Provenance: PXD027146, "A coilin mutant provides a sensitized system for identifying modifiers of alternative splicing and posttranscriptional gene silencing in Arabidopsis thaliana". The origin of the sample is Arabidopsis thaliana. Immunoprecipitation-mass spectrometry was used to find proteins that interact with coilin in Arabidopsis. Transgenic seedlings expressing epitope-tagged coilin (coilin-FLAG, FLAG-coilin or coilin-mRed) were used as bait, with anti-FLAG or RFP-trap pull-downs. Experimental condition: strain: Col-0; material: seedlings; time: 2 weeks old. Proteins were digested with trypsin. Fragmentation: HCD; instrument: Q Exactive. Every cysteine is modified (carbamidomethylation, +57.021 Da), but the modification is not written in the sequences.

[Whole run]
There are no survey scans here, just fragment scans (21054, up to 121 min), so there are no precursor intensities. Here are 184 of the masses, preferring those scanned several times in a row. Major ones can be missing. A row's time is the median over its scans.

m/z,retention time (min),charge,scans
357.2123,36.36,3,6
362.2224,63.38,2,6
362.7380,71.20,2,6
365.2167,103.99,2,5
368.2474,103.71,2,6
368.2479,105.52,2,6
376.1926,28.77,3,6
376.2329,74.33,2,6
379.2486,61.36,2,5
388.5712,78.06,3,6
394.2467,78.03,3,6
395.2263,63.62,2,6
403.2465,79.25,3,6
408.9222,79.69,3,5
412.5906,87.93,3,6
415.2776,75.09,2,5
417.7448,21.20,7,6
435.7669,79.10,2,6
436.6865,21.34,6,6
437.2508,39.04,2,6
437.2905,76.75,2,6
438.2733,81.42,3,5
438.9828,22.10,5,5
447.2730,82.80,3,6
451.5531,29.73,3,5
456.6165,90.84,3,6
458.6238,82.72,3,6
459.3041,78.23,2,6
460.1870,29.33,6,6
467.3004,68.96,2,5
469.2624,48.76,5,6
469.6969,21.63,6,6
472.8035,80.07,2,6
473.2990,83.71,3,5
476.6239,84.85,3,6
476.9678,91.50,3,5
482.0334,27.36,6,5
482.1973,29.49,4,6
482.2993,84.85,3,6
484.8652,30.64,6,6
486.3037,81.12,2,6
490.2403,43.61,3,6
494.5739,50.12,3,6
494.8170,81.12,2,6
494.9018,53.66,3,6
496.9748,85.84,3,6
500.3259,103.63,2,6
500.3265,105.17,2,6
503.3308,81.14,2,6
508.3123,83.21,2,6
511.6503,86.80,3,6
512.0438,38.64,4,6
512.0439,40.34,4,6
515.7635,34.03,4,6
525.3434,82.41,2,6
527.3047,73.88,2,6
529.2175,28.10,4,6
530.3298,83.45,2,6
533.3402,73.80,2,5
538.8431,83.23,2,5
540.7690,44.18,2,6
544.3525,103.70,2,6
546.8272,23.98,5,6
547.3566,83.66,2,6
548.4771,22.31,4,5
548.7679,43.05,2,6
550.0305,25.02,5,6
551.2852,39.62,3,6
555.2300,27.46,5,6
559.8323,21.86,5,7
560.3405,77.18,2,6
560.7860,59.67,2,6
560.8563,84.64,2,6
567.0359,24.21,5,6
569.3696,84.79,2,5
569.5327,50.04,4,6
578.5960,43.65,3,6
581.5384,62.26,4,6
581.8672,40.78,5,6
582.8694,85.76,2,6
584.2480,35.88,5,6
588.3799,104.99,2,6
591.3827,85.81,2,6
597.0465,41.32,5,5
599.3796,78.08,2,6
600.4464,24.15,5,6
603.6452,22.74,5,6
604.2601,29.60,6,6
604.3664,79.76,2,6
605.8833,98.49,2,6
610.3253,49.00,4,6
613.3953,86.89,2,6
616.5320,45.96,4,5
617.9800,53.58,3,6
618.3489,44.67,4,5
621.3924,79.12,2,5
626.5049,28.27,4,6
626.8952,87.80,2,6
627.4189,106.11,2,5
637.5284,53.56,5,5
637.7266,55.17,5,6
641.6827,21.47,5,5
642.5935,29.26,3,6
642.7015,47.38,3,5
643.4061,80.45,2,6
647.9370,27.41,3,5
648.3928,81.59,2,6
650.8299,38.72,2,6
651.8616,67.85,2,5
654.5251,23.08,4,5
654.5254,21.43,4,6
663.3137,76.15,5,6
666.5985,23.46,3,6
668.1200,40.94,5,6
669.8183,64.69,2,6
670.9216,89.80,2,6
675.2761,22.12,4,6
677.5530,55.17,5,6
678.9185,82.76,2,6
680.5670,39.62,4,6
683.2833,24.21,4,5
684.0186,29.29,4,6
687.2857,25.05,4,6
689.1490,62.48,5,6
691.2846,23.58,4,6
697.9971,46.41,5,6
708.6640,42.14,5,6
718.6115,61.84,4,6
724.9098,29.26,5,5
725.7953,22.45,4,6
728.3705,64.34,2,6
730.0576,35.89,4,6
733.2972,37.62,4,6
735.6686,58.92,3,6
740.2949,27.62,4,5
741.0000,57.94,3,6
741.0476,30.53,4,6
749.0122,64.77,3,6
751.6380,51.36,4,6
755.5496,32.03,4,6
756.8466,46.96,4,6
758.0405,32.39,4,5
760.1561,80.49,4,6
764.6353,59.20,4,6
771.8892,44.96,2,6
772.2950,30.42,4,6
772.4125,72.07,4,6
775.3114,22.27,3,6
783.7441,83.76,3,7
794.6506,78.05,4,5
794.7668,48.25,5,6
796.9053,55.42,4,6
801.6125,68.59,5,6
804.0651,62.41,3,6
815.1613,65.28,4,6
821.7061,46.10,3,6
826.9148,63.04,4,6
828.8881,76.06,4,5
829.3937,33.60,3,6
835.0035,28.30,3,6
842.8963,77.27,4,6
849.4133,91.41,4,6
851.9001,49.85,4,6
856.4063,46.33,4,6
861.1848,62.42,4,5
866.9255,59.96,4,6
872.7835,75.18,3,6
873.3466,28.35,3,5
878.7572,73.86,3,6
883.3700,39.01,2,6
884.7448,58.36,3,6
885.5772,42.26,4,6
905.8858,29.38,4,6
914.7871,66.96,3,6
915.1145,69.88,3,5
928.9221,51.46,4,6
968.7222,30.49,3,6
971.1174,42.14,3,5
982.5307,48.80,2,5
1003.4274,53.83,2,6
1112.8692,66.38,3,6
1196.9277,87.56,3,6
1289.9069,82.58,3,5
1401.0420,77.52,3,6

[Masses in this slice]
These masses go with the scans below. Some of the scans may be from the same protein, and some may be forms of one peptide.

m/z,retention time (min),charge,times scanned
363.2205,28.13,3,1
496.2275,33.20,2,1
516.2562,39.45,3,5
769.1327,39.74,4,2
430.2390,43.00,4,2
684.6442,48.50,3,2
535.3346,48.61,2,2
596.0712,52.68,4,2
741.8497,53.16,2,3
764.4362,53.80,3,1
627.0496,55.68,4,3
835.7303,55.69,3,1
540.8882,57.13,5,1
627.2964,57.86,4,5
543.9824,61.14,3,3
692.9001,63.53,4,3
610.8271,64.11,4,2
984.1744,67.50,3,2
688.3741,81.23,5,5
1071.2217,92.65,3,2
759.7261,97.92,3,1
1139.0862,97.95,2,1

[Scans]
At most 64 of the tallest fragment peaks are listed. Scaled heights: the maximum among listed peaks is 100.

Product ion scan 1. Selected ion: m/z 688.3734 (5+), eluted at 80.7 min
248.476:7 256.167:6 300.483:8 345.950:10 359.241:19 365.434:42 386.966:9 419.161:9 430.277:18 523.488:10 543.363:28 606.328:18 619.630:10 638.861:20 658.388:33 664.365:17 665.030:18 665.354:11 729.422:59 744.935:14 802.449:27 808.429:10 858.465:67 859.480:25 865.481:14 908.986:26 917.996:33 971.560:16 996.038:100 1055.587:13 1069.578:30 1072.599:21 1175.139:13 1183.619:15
Interpreted peaks: b19++ (996.038), y8 (858.465), y7 (729.422), y6 (658.388), b17++ (917.996), b20++ (1069.578), y5 (543.363), b14++ (802.449), b17-H2O++ (908.986), y10 (1072.599), b11++ (638.861), y3 (359.241), y4 (430.277), b19+++ (664.365), y9 (971.560), b22++ (1183.619), b13++ (744.935), b16-H2O++ (865.481), y10-NH3 (1055.587), LAA internal (256.167)
Best candidate: IRVHILTDGRDVLDGSSVGFVETLEADLAALR
Confidence: 0.90
Protein: Probable 2,3-bisphosphoglycerate-independent phosphoglycerate mutase 2 (PGM2, Q9M9K1)

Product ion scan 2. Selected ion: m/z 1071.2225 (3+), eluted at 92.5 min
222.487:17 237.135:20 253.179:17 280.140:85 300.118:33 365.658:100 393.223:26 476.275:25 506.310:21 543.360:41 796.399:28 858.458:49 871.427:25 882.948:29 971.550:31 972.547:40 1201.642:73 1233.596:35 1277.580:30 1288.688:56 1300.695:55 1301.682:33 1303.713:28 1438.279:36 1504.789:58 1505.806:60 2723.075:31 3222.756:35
Interpreted peaks: b2 (280.140), y11 (1201.642), y14 (1504.789), y12 (1300.695), y8 (858.458), y5 (543.360), b23-NH3++ (1233.596), y9 (971.550), b17++ (882.948), b15-NH3++ (796.399), b3 (393.223), b4 (506.310)
Best candidate: (+43.01)-VHILTDGRDVLDGSSVGFVETLEADLAALR
Confidence: 0.40
Protein: Probable 2,3-bisphosphoglycerate-independent phosphoglycerate mutase 2 (PGM2, Q9M9K1), if the peptide is right

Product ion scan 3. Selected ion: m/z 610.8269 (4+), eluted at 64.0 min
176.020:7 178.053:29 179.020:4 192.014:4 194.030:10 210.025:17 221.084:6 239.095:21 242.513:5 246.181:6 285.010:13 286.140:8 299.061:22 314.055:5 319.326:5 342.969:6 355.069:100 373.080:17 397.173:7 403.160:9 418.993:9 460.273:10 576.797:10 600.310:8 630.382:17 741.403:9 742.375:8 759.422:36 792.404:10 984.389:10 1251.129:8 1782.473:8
Interpreted peaks: y7 (759.422), y6 (630.382), y4 (460.273), y7-H2O (741.403), b3 (403.160), b13++ (742.375), LDG internal (286.140), y2 (246.181)
Best candidate: TDWLDGKHVVFGQVVEGLDVVK
Confidence: 0.90
Protein: Peptidyl-prolyl cis-trans isomerase CYP18-3 (CYP18-3, P34790) (or a close relative)

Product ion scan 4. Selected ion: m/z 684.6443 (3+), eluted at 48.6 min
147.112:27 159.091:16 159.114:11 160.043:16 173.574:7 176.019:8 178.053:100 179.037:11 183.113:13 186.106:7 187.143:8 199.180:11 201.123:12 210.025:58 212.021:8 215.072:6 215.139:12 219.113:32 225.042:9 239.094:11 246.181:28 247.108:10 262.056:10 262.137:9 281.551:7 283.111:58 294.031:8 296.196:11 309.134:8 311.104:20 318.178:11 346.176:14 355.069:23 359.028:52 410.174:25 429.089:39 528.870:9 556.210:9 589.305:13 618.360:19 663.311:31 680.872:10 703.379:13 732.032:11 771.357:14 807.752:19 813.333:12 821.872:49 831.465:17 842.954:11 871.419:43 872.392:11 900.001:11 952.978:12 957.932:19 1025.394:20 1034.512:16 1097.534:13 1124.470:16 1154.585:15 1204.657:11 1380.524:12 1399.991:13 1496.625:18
Interpreted peaks: a2 (283.111), y13++ (821.872), y14++ (871.419), parent-CH4SO+++ (663.311), y2 (246.181), y1 (147.112), b3 (410.174), b2 (311.104), y5 (618.360), imm W (159.091), b3-CH4SO (346.176), y12++ (771.357), b2-CH4SO (247.108)
Best candidate: M(+15.99)YVTMDRYENDWSVVK
Confidence: 0.90
Protein: Probable 2,3-bisphosphoglycerate-independent phosphoglycerate mutase 2 (PGM2, Q9M9K1)

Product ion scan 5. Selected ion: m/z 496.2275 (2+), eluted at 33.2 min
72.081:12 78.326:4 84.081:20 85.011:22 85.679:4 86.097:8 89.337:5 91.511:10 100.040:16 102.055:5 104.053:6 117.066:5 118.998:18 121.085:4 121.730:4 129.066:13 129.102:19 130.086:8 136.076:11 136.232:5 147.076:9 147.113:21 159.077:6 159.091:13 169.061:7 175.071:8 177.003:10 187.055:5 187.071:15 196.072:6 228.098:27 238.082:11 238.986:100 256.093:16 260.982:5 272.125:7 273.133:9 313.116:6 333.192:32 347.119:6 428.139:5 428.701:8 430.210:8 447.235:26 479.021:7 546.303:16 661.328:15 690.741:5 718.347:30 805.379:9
Interpreted peaks: y2 (333.192), y6 (718.347), y3 (447.235), y1 (147.113), imm K-NH3 (84.081), y1-H2O (129.102), y4 (546.303), b1 (100.040), b3-H2O (256.093), y5 (661.328), b2 (187.071), imm W (159.091), imm V (72.081), y7 (805.379), SS-CO internal (147.076), y1-NH3 (130.086), SS internal (175.071), y3-NH3 (430.210), GDV internal (272.125), b2-H2O (169.061), a2 (159.077), SSGD internal (347.119), b4-H2O (313.116), b5-H2O (428.139)
Best candidate: (+42.01)-GSSGDVNWK
Confidence: 0.99
Protein: Probable 2,3-bisphosphoglycerate-independent phosphoglycerate mutase 2 (PGM2, Q9M9K1)

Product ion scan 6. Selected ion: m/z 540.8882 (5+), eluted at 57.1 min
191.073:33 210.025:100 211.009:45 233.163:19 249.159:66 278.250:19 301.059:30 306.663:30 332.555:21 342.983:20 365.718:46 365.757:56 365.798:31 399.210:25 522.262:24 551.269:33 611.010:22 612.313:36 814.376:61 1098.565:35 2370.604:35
Interpreted peaks: a2 (249.159), y8 (814.376), y6 (612.313), y6++ (306.663), y3 (399.210)
Best candidate: YISQSFEKGTVHLIGLLSDGGVHSR
Confidence: 0.60
Protein: Probable 2,3-bisphosphoglycerate-independent phosphoglycerate mutase 2 (PGM2, Q9M9K1), if the peptide is right

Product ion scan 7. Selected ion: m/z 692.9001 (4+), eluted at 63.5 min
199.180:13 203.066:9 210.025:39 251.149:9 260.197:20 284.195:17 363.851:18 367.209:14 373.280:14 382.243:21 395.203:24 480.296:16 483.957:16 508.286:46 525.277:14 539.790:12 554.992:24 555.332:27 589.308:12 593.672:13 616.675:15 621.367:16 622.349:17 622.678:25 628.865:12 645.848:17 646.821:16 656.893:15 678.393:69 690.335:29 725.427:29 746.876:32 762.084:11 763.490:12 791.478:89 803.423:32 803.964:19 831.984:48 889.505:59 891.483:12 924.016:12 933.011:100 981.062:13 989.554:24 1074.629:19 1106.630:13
Interpreted peaks: y17++ (933.011), b8 (791.478), b7 (678.393), y16++ (889.505), y15++ (831.984), b5 (508.286), y12++ (725.427), y15+++ isotope (555.332), y17+++ isotope (622.678), y15+++ (554.992), y18++ (989.554), b4 (395.203), y2 (260.197), y20++ (1074.629), LIG internal (284.195), y17+++ (622.349), b6 (621.367), y12+++ (483.957), y11++ (656.893), a4 (367.209), y3 (373.280), b11 (1106.630), y17-H2O++ (924.016), HL internal (251.149), SD internal (203.066)
Best candidate: GTVHLIGLLSDGGVHSRLDQVQLLLK
Confidence: 0.90
Protein: Probable 2,3-bisphosphoglycerate-independent phosphoglycerate mutase 2 (PGM2, Q9M9K1)

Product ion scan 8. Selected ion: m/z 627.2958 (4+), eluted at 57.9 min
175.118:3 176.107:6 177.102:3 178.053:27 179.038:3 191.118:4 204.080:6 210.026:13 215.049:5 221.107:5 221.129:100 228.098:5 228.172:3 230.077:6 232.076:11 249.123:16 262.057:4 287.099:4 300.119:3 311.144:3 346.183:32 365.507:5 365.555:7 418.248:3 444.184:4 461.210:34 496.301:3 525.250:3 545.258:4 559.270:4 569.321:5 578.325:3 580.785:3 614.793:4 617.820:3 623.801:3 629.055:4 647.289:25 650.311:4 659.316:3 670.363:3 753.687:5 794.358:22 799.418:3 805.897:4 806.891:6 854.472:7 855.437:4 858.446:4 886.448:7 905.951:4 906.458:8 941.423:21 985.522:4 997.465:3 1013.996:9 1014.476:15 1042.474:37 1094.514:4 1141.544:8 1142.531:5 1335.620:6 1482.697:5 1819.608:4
Interpreted peaks: a2 (221.129), y8 (1042.474), y4 (461.210), y3 (346.183), y5 (647.289), y6 (794.358), y7 (941.423), b2 (249.123), b17-H2O++ (1014.476), AC internal (232.076), y17++ (1013.996), y9 (1141.544), y15++ isotope (906.458), AC-CO internal (204.080), y11 (1335.620), y12 (1482.697), y13++ (805.897), y14++ (855.437), N(+0.98)GN internal (287.099), y4-NH3 (444.184), y15++ (905.951), b11++ (614.793), y11-H2O++ (659.316), y1 (175.118), VK internal (228.172)
Best candidate: TFACSETVKFGHVTFFWN(+0.98)GNR
Confidence: 0.98
Protein: Probable 2,3-bisphosphoglycerate-independent phosphoglycerate mutase 2 (PGM2, Q9M9K1) (or a close relative)

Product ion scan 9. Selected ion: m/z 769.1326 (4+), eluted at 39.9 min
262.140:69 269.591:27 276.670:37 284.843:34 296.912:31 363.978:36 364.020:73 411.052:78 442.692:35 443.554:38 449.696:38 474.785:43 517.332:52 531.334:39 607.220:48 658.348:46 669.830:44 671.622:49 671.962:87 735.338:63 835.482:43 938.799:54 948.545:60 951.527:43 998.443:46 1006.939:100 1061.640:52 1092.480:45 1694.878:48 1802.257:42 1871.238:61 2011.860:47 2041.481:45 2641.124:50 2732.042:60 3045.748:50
Interpreted peaks: y20++ (1006.939), y20+++ isotope (671.962), y15++ (735.338), b10 (948.545), b11 (1061.640), y20+++ (671.622), y20-NH3++ (998.443), y14++ (669.830), b10++ (474.785), y10 (951.527), b11++ (531.334)
Best candidate: LIKAHGTAVGLPSEDDMGNSEVGHNALGAGR
Confidence: 0.60
Protein: Probable 2,3-bisphosphoglycerate-independent phosphoglycerate mutase 2 (PGM2, Q9M9K1) (or a close relative), if the peptide is right

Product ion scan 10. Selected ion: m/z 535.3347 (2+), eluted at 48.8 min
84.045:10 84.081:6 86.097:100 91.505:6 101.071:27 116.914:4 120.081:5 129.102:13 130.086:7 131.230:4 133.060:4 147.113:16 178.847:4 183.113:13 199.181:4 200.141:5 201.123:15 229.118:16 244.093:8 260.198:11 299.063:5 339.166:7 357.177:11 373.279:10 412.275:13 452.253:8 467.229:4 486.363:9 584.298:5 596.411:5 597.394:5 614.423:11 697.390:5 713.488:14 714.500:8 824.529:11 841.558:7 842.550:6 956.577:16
Interpreted peaks: imm L/I (86.097), imm Q (101.071), y1 (147.113), y8 (956.577), b2 (229.118), a2 (201.123), y6 (713.488), y1-H2O (129.102), y5 (614.423), y7-NH3 (824.529), y2 (260.198), b3 (357.177), y3 (373.279), imm Q-NH3 (84.045), y4 (486.363), DQ internal (244.093), y1-NH3 (130.086), b3-H2O (339.166), y7 (841.558), imm K-NH3 (84.081), y5-NH3 (597.394), b5 (584.298), b6 (697.390)
Best candidate: LDQVQLLLK
Confidence: 0.99
Protein: Probable 2,3-bisphosphoglycerate-independent phosphoglycerate mutase 2 (PGM2, Q9M9K1)

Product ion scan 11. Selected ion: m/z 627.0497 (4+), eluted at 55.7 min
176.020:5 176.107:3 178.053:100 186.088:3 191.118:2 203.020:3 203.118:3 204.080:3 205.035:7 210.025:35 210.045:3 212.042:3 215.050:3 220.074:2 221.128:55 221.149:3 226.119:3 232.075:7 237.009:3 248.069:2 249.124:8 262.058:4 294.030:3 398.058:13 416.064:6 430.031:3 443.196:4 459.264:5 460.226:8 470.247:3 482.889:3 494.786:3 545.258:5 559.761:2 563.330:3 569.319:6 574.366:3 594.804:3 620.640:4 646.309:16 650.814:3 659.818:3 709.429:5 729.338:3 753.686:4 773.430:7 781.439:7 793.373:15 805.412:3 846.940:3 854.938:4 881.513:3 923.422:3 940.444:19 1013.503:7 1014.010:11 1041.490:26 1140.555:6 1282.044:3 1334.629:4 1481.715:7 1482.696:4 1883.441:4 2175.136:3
Against scan 8, the neutral mass is about 0.98 Da lighter. Shared peaks include scan 8's b2. Shifted by that mass: scan 8's y4 to 460.226, y5 to 646.309, y6 to 793.373, y7 to 940.444, y8 to 1041.490.
Interpreted peaks: a2 (221.128), y8 (1041.490), y7 (940.444), y5 (646.309), y6 (793.373), y17++ isotope (1014.010), y4 (460.226), b2 (249.124), y17++ (1013.503), y12 (1481.715), y9 (1140.555), y4-NH3 (443.196), b16+++ (620.640), y14++ (854.938), y11 (1334.629), y13++ (805.412), y7-NH3 (923.422), y18+++ (729.338)
Best candidate: TFACSETVKFGHVTFFWNGNR
Confidence: 0.99
Protein: Probable 2,3-bisphosphoglycerate-independent phosphoglycerate mutase 2 (PGM2, Q9M9K1) (or a close relative)

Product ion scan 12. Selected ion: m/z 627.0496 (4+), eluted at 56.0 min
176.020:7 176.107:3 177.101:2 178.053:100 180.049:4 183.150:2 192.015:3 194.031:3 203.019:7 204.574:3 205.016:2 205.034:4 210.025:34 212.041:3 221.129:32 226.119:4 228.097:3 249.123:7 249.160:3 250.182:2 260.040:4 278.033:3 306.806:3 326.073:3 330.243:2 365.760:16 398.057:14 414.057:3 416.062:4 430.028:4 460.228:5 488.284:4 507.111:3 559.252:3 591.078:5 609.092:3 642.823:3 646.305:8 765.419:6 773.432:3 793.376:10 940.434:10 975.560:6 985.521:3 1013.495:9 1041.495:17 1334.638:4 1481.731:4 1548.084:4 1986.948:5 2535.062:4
The same precursor as scan 11 and at about the same time. The peaks in common include scan 11's y4, y5, y6, y7, y8, y11, y12 and y17++.
Interpreted peaks: a2 (221.129), y8 (1041.495), y6 (793.376), y7 (940.434), y17++ (1013.495), y5 (646.305), b2 (249.123), y4 (460.228), y11 (1334.638), y12 (1481.731)
Best candidate: TFACSETVKFGHVTFFWNGNR
Confidence: 0.90
Protein: Probable 2,3-bisphosphoglycerate-independent phosphoglycerate mutase 2 (PGM2, Q9M9K1) (or a close relative)

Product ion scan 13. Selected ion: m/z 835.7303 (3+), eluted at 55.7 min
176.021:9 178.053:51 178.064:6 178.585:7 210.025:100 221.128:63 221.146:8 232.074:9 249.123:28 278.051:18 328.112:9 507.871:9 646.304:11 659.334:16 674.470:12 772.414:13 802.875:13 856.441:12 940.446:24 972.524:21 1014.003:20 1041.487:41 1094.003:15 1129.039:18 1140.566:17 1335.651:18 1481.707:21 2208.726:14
The same neutral mass as scan 12, in a different charge state and at about the same time. Recurring here: that scan's b2, y5, y7, y8 and y12.
Interpreted peaks: a2 (221.128), y8 (1041.487), b2 (249.123), y7 (940.446), y12 (1481.707), y19++ (1129.039), y9 (1140.566), y5 (646.304)
Best candidate: TFACSETVKFGHVTFFWNGNR
Confidence: 0.90
Protein: Probable 2,3-bisphosphoglycerate-independent phosphoglycerate mutase 2 (PGM2, Q9M9K1) (or a close relative)

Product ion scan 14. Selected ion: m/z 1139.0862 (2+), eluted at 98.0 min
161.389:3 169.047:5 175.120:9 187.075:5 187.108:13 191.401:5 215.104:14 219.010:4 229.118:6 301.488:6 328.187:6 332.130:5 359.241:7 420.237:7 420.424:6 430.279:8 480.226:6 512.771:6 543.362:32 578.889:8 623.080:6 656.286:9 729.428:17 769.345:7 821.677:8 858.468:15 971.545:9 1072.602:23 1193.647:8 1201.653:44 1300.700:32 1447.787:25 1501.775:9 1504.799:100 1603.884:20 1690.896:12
Compared with scan 1, the neutral mass is about 1160.67 Da lighter. The peaks in common include scan 1's y3, y4, y5, y7, y8, y9 and y10.
Interpreted peaks: y14 (1504.799), y11 (1201.653), y5 (543.362), y12 (1300.700), y13 (1447.787), y10 (1072.602), y15 (1603.884), y7 (729.428), y8 (858.468), b2 (215.104), a2 (187.108), y16 (1690.896), b7-H2O (656.286), y1 (175.120), y9 (971.545), y4 (430.279), y3 (359.241), b3 (328.187), LD internal (229.118)
Best candidate: DVLDGSSVGFVETLEADLAALR
Confidence: 0.99
Protein: Probable 2,3-bisphosphoglycerate-independent phosphoglycerate mutase 2 (PGM2, Q9M9K1)

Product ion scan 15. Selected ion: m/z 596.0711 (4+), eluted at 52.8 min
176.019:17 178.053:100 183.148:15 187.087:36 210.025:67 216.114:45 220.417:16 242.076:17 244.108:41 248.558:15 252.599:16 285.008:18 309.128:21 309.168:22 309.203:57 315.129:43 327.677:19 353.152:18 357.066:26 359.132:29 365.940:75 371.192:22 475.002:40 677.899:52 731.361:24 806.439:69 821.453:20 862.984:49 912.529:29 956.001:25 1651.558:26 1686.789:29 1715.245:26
Interpreted peaks: y15++ (806.439), y12++ (677.899), y16++ (862.984), a2 (216.114), DAQ internal (315.129), b2 (244.108), b3 (359.132), y17++ (912.529), LGEA internal (371.192)
Best candidate: GWDAQVLGEAPHKFKSALEAVK
Confidence: 0.90
Protein: Probable 2,3-bisphosphoglycerate-independent phosphoglycerate mutase 2 (PGM2, Q9M9K1)

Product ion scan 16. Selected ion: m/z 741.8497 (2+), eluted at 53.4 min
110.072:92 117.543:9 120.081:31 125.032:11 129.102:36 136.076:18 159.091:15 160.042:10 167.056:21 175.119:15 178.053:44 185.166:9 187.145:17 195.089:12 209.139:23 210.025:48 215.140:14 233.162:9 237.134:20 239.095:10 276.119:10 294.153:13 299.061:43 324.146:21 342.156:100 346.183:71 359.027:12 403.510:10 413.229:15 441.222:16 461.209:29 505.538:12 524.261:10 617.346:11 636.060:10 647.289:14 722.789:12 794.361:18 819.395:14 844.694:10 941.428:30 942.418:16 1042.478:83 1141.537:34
Relative to scan 8, this peptide measures about 1023.47 Da lighter. Shared peaks include scan 8's y1, y3, y4, y5, y6, y7, y8 and y9.
Interpreted peaks: b3 (342.156), imm H (110.072), y8 (1042.478), y3 (346.183), y9 (1141.537), imm F (120.081), y7 (941.428), y4 (461.209), HV-CO internal (209.139), b3-H2O (324.146), HV internal (237.134), y6 (794.361), b4 (441.222), y1 (175.119), imm W (159.091), a4 (413.229), y5 (647.289), GHV internal (294.153), GH internal (195.089), b5-H2O (524.261)
Best candidate: FGHVTFFWN(+0.98)GNR
Confidence: 0.99
Protein: Probable 2,3-bisphosphoglycerate-independent phosphoglycerate mutase 2 (PGM2, Q9M9K1) (or a close relative)

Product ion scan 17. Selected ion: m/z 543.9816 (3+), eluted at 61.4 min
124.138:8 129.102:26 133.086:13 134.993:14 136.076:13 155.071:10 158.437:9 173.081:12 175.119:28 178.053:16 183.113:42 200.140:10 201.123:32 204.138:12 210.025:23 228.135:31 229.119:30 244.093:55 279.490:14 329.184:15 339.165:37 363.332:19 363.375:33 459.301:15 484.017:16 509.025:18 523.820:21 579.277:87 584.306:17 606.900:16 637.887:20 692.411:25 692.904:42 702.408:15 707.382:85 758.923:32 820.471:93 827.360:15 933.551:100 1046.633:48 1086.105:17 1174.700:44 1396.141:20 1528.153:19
Against scan 10, the neutral mass is about 560.27 Da heavier. The peaks in common include that scan's b2 and b5. Shifted by that mass: that scan's y1 to 707.382 (y6 here), y2 to 820.471 (y7 here), y3 to 933.551 (y8 here), y4 to 1046.633 (y9 here), y5 to 1174.700 (y10 here).
Interpreted peaks: y8 (933.551), y7 (820.471), y5 (579.277), y6 (707.382), DQ internal (244.093), y9 (1046.633), y10 (1174.700), y12-NH3++ (692.904), b3-H2O (339.165), y13++ (758.923), a2 (201.123), QV internal (228.135), b2 (229.119), y1 (175.119), y12-H2O++ (692.411), y9++ (523.820), b5 (584.306), a3 (329.184), QV-CO internal (200.140)
Best candidate: LDQVQLLLKGFAER
Confidence: 0.99
Protein: Probable 2,3-bisphosphoglycerate-independent phosphoglycerate mutase 2 (PGM2, Q9M9K1)

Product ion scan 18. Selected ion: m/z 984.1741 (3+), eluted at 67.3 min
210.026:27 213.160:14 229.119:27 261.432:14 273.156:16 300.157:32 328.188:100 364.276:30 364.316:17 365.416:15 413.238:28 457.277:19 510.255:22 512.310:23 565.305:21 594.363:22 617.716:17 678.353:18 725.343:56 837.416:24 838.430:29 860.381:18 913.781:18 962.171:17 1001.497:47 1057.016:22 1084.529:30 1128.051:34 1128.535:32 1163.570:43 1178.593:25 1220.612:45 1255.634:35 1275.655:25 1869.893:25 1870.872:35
Interpreted peaks: b3 (328.188), y6 (725.343), y8 (1001.497), y20++ (1163.570), y22++ (1255.634), y19++ (1128.051), DLA internal (300.157), y18++ (1084.529), y7 (838.430), DLAL internal (413.238), DL internal (229.119), b5 (512.310), y4 (510.255), y9++ (565.305), SGK internal (273.156), b2 (213.160)
Best candidate: LVDLALASGKIYEDEGFKYISQSFEK
Confidence: 0.90
Protein: Probable 2,3-bisphosphoglycerate-independent phosphoglycerate mutase 2 (PGM2, Q9M9K1)

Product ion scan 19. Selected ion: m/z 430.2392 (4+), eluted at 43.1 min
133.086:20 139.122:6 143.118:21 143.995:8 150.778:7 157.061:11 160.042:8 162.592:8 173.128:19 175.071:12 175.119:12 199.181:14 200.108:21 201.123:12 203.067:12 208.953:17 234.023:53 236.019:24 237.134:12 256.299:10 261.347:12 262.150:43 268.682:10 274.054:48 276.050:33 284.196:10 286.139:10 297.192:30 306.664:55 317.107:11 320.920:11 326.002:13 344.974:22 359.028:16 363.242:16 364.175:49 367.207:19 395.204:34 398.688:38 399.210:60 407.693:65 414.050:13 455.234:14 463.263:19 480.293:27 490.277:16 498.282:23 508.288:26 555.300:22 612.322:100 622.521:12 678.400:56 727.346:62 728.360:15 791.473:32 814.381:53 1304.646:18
Against scan 7, this peptide measures about 1050.64 Da lighter. Shared peaks include scan 7's b4, b5, b7 and b8. Shifted by that mass, divided by the ion's charge: scan 7's y12++ to 200.108 (y3++ here), y15++ to 306.664 (y6++ here), y16++ to 364.175 (y7++ here), y17++ to 407.693 (y8++ here).
Interpreted peaks: y6 (612.322), y8++ (407.693), y7 (727.346), y3 (399.210), b7 (678.400), y6++ (306.664), y8 (814.381), y7++ (364.175), y2 (262.150), y8-H2O++ (398.688), b4 (395.204), b8 (791.473), a5 (480.293), b5 (508.288), y4 (498.282), y5 (555.300), y3++ (200.108), TV-CO internal (173.128), a4 (367.207), b5-H2O (490.277), y9-H2O++ (455.234), y1 (175.119), VH internal (237.134), SD internal (203.067), SD-CO internal (175.071), TV internal (201.123), SDGG internal (317.107), LIG internal (284.196)
Best candidate: GTVHLIGLLSDGGVHSR
Confidence: 0.99
Protein: Probable 2,3-bisphosphoglycerate-independent phosphoglycerate mutase 2 (PGM2, Q9M9K1)

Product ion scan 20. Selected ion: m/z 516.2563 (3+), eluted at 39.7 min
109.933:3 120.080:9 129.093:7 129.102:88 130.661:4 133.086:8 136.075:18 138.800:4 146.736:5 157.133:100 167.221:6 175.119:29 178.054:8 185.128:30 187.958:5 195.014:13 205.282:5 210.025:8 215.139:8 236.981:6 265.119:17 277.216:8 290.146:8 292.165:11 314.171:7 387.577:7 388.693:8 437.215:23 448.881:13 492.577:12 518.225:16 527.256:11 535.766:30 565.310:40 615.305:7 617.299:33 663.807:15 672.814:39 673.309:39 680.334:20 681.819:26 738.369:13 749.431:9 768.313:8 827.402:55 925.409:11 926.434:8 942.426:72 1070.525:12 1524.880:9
Interpreted peaks: a2 (157.133), y7 (942.426), y6 (827.402), y4 (565.310), y10-H2O++ (672.814), y10-NH3++ (673.309), y9++ (617.299), y8++ (535.766), b2 (185.128), y1 (175.119), y10++ (681.819), y3 (437.215), y5 (680.334), imm Y (136.075), y11++ (738.369), y11+++ (492.577), y8 (1070.525), y8-NH3++ (527.256), YK internal (292.165), y7-NH3 (925.409), imm F (120.080), y2 (290.146), b3 (314.171)
Best candidate: ALEYKDFDKFDR
Confidence: 0.99
Protein: Probable 2,3-bisphosphoglycerate-independent phosphoglycerate mutase 2 (PGM2, Q9M9K1)

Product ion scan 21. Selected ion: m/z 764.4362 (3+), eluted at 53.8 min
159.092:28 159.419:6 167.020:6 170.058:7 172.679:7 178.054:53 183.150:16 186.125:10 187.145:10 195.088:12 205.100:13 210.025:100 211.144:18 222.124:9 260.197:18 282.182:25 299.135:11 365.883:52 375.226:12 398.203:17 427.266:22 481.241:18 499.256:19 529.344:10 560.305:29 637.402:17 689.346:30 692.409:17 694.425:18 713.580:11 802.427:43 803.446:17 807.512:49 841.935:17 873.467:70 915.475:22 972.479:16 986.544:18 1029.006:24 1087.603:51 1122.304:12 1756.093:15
Interpreted peaks: y8 (873.467), y10 (1087.603), b8 (807.512), y7 (802.427), y6 (689.346), y5 (560.305), b3-NH3 (282.182), b4 (427.266), y2 (260.197), y9 (986.544), VPSN internal (398.203), b6 (637.402), y3 (375.226), PSN internal (299.135)
Best candidate: IGKQPIAVPSNVTIALEGQDLK
Confidence: 0.99
Protein: Large ribosomal subunit protein uL6c (RPL6, O23049)

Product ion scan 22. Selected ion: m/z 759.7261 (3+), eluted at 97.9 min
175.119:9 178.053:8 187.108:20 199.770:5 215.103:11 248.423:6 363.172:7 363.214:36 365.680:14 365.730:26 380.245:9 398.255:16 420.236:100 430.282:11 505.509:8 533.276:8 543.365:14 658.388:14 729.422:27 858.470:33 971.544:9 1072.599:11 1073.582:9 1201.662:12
Same neutral mass as scan 14, in a different charge state and at about the same time. Recurring here: that scan's y1, y4, y5, y7, y8, y9, y10 and y11.
Interpreted peaks: y8 (858.470), y7 (729.422), a2 (187.108), y6 (658.388), y5 (543.365), y11 (1201.662), y10 (1072.599), b2 (215.103), y4 (430.282), y1 (175.119), y9 (971.544)
Best candidate: DVLDGSSVGFVETLEADLAALR
Confidence: 0.90
Protein: Probable 2,3-bisphosphoglycerate-independent phosphoglycerate mutase 2 (PGM2, Q9M9K1)

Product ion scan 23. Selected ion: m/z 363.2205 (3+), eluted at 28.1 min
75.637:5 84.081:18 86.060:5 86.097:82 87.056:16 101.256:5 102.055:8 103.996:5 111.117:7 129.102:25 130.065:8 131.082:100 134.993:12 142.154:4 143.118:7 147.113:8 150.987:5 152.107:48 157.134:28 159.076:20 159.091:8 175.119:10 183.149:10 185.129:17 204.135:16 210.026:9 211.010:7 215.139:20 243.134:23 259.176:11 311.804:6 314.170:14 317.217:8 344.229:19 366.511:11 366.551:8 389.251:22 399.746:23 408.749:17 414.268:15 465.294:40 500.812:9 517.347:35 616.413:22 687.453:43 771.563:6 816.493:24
Interpreted peaks: a2 (131.082), imm L/I (86.097), y6 (687.453), y8++ (465.294), y4 (517.347), AL-CO internal (157.134), y7 (816.493), y7-H2O++ (399.746), LE internal (243.134), y5 (616.413), y3 (389.251), b2 (159.076), TL internal (215.139), y6++ (344.229), imm K-NH3 (84.081), y7++ (408.749), AL internal (185.129), ALE internal (314.170), y4++ (259.176), y1 (175.119), y9++ (500.812), imm E (102.055)
Best candidate: SALEAVKTLR
Confidence: 0.99
Protein: Probable 2,3-bisphosphoglycerate-independent phosphoglycerate mutase 2 (PGM2, Q9M9K1)

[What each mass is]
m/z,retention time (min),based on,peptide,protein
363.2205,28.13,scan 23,SALEAVKTLR,PGM2
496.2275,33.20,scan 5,(+42.01)-GSSGDVNWK,PGM2
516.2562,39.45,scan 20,ALEYKDFDKFDR,PGM2
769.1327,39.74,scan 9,LIKAHGTAVGLPSEDDMGNSEVGHNALGAGR (uncertain),"PGM2 (or a close relative), if the peptide is right"
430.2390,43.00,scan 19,GTVHLIGLLSDGGVHSR,PGM2
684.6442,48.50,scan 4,M(+15.99)YVTMDRYENDWSVVK,PGM2
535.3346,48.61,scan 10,LDQVQLLLK,PGM2
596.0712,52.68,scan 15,GWDAQVLGEAPHKFKSALEAVK,PGM2
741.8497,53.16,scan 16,FGHVTFFWN(+0.98)GNR,PGM2 (or a close relative)
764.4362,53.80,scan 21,IGKQPIAVPSNVTIALEGQDLK,RPL6
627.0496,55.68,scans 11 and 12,TFACSETVKFGHVTFFWNGNR,PGM2 (or a close relative)
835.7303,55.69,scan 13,TFACSETVKFGHVTFFWNGNR,PGM2 (or a close relative)
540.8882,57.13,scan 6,YISQSFEKGTVHLIGLLSDGGVHSR (uncertain),"PGM2, if the peptide is right"
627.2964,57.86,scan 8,TFACSETVKFGHVTFFWN(+0.98)GNR,PGM2 (or a close relative)
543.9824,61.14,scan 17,LDQVQLLLKGFAER,PGM2
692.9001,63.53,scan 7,GTVHLIGLLSDGGVHSRLDQVQLLLK,PGM2
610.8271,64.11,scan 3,TDWLDGKHVVFGQVVEGLDVVK,CYP18-3 (or a close relative)
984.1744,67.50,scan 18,LVDLALASGKIYEDEGFKYISQSFEK,PGM2
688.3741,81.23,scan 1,IRVHILTDGRDVLDGSSVGFVETLEADLAALR,PGM2
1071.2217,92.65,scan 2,(+43.01)-VHILTDGRDVLDGSSVGFVETLEADLAALR (only a guess),"PGM2, if the peptide is right"
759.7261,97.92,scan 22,DVLDGSSVGFVETLEADLAALR,PGM2
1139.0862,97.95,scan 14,DVLDGSSVGFVETLEADLAALR,PGM2

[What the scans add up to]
- Scans 1, 4, 5, 7, 8, 10, 11, 12, 13, 14, 15, 16, 17, 18, 19, 20, 22 and 23: 14 peptides of Probable 2,3-bisphosphoglycerate-independent phosphoglycerate mutase 2 (PGM2, Q9M9K1). These scans cover residues 2-10, 101-157, 162-193, 208-223, 225-249, 297-308 and 354-374 of its 560 residues. 2 of the peptides could also come from a close relative. Scans 2, 6 and 9 may belong here too.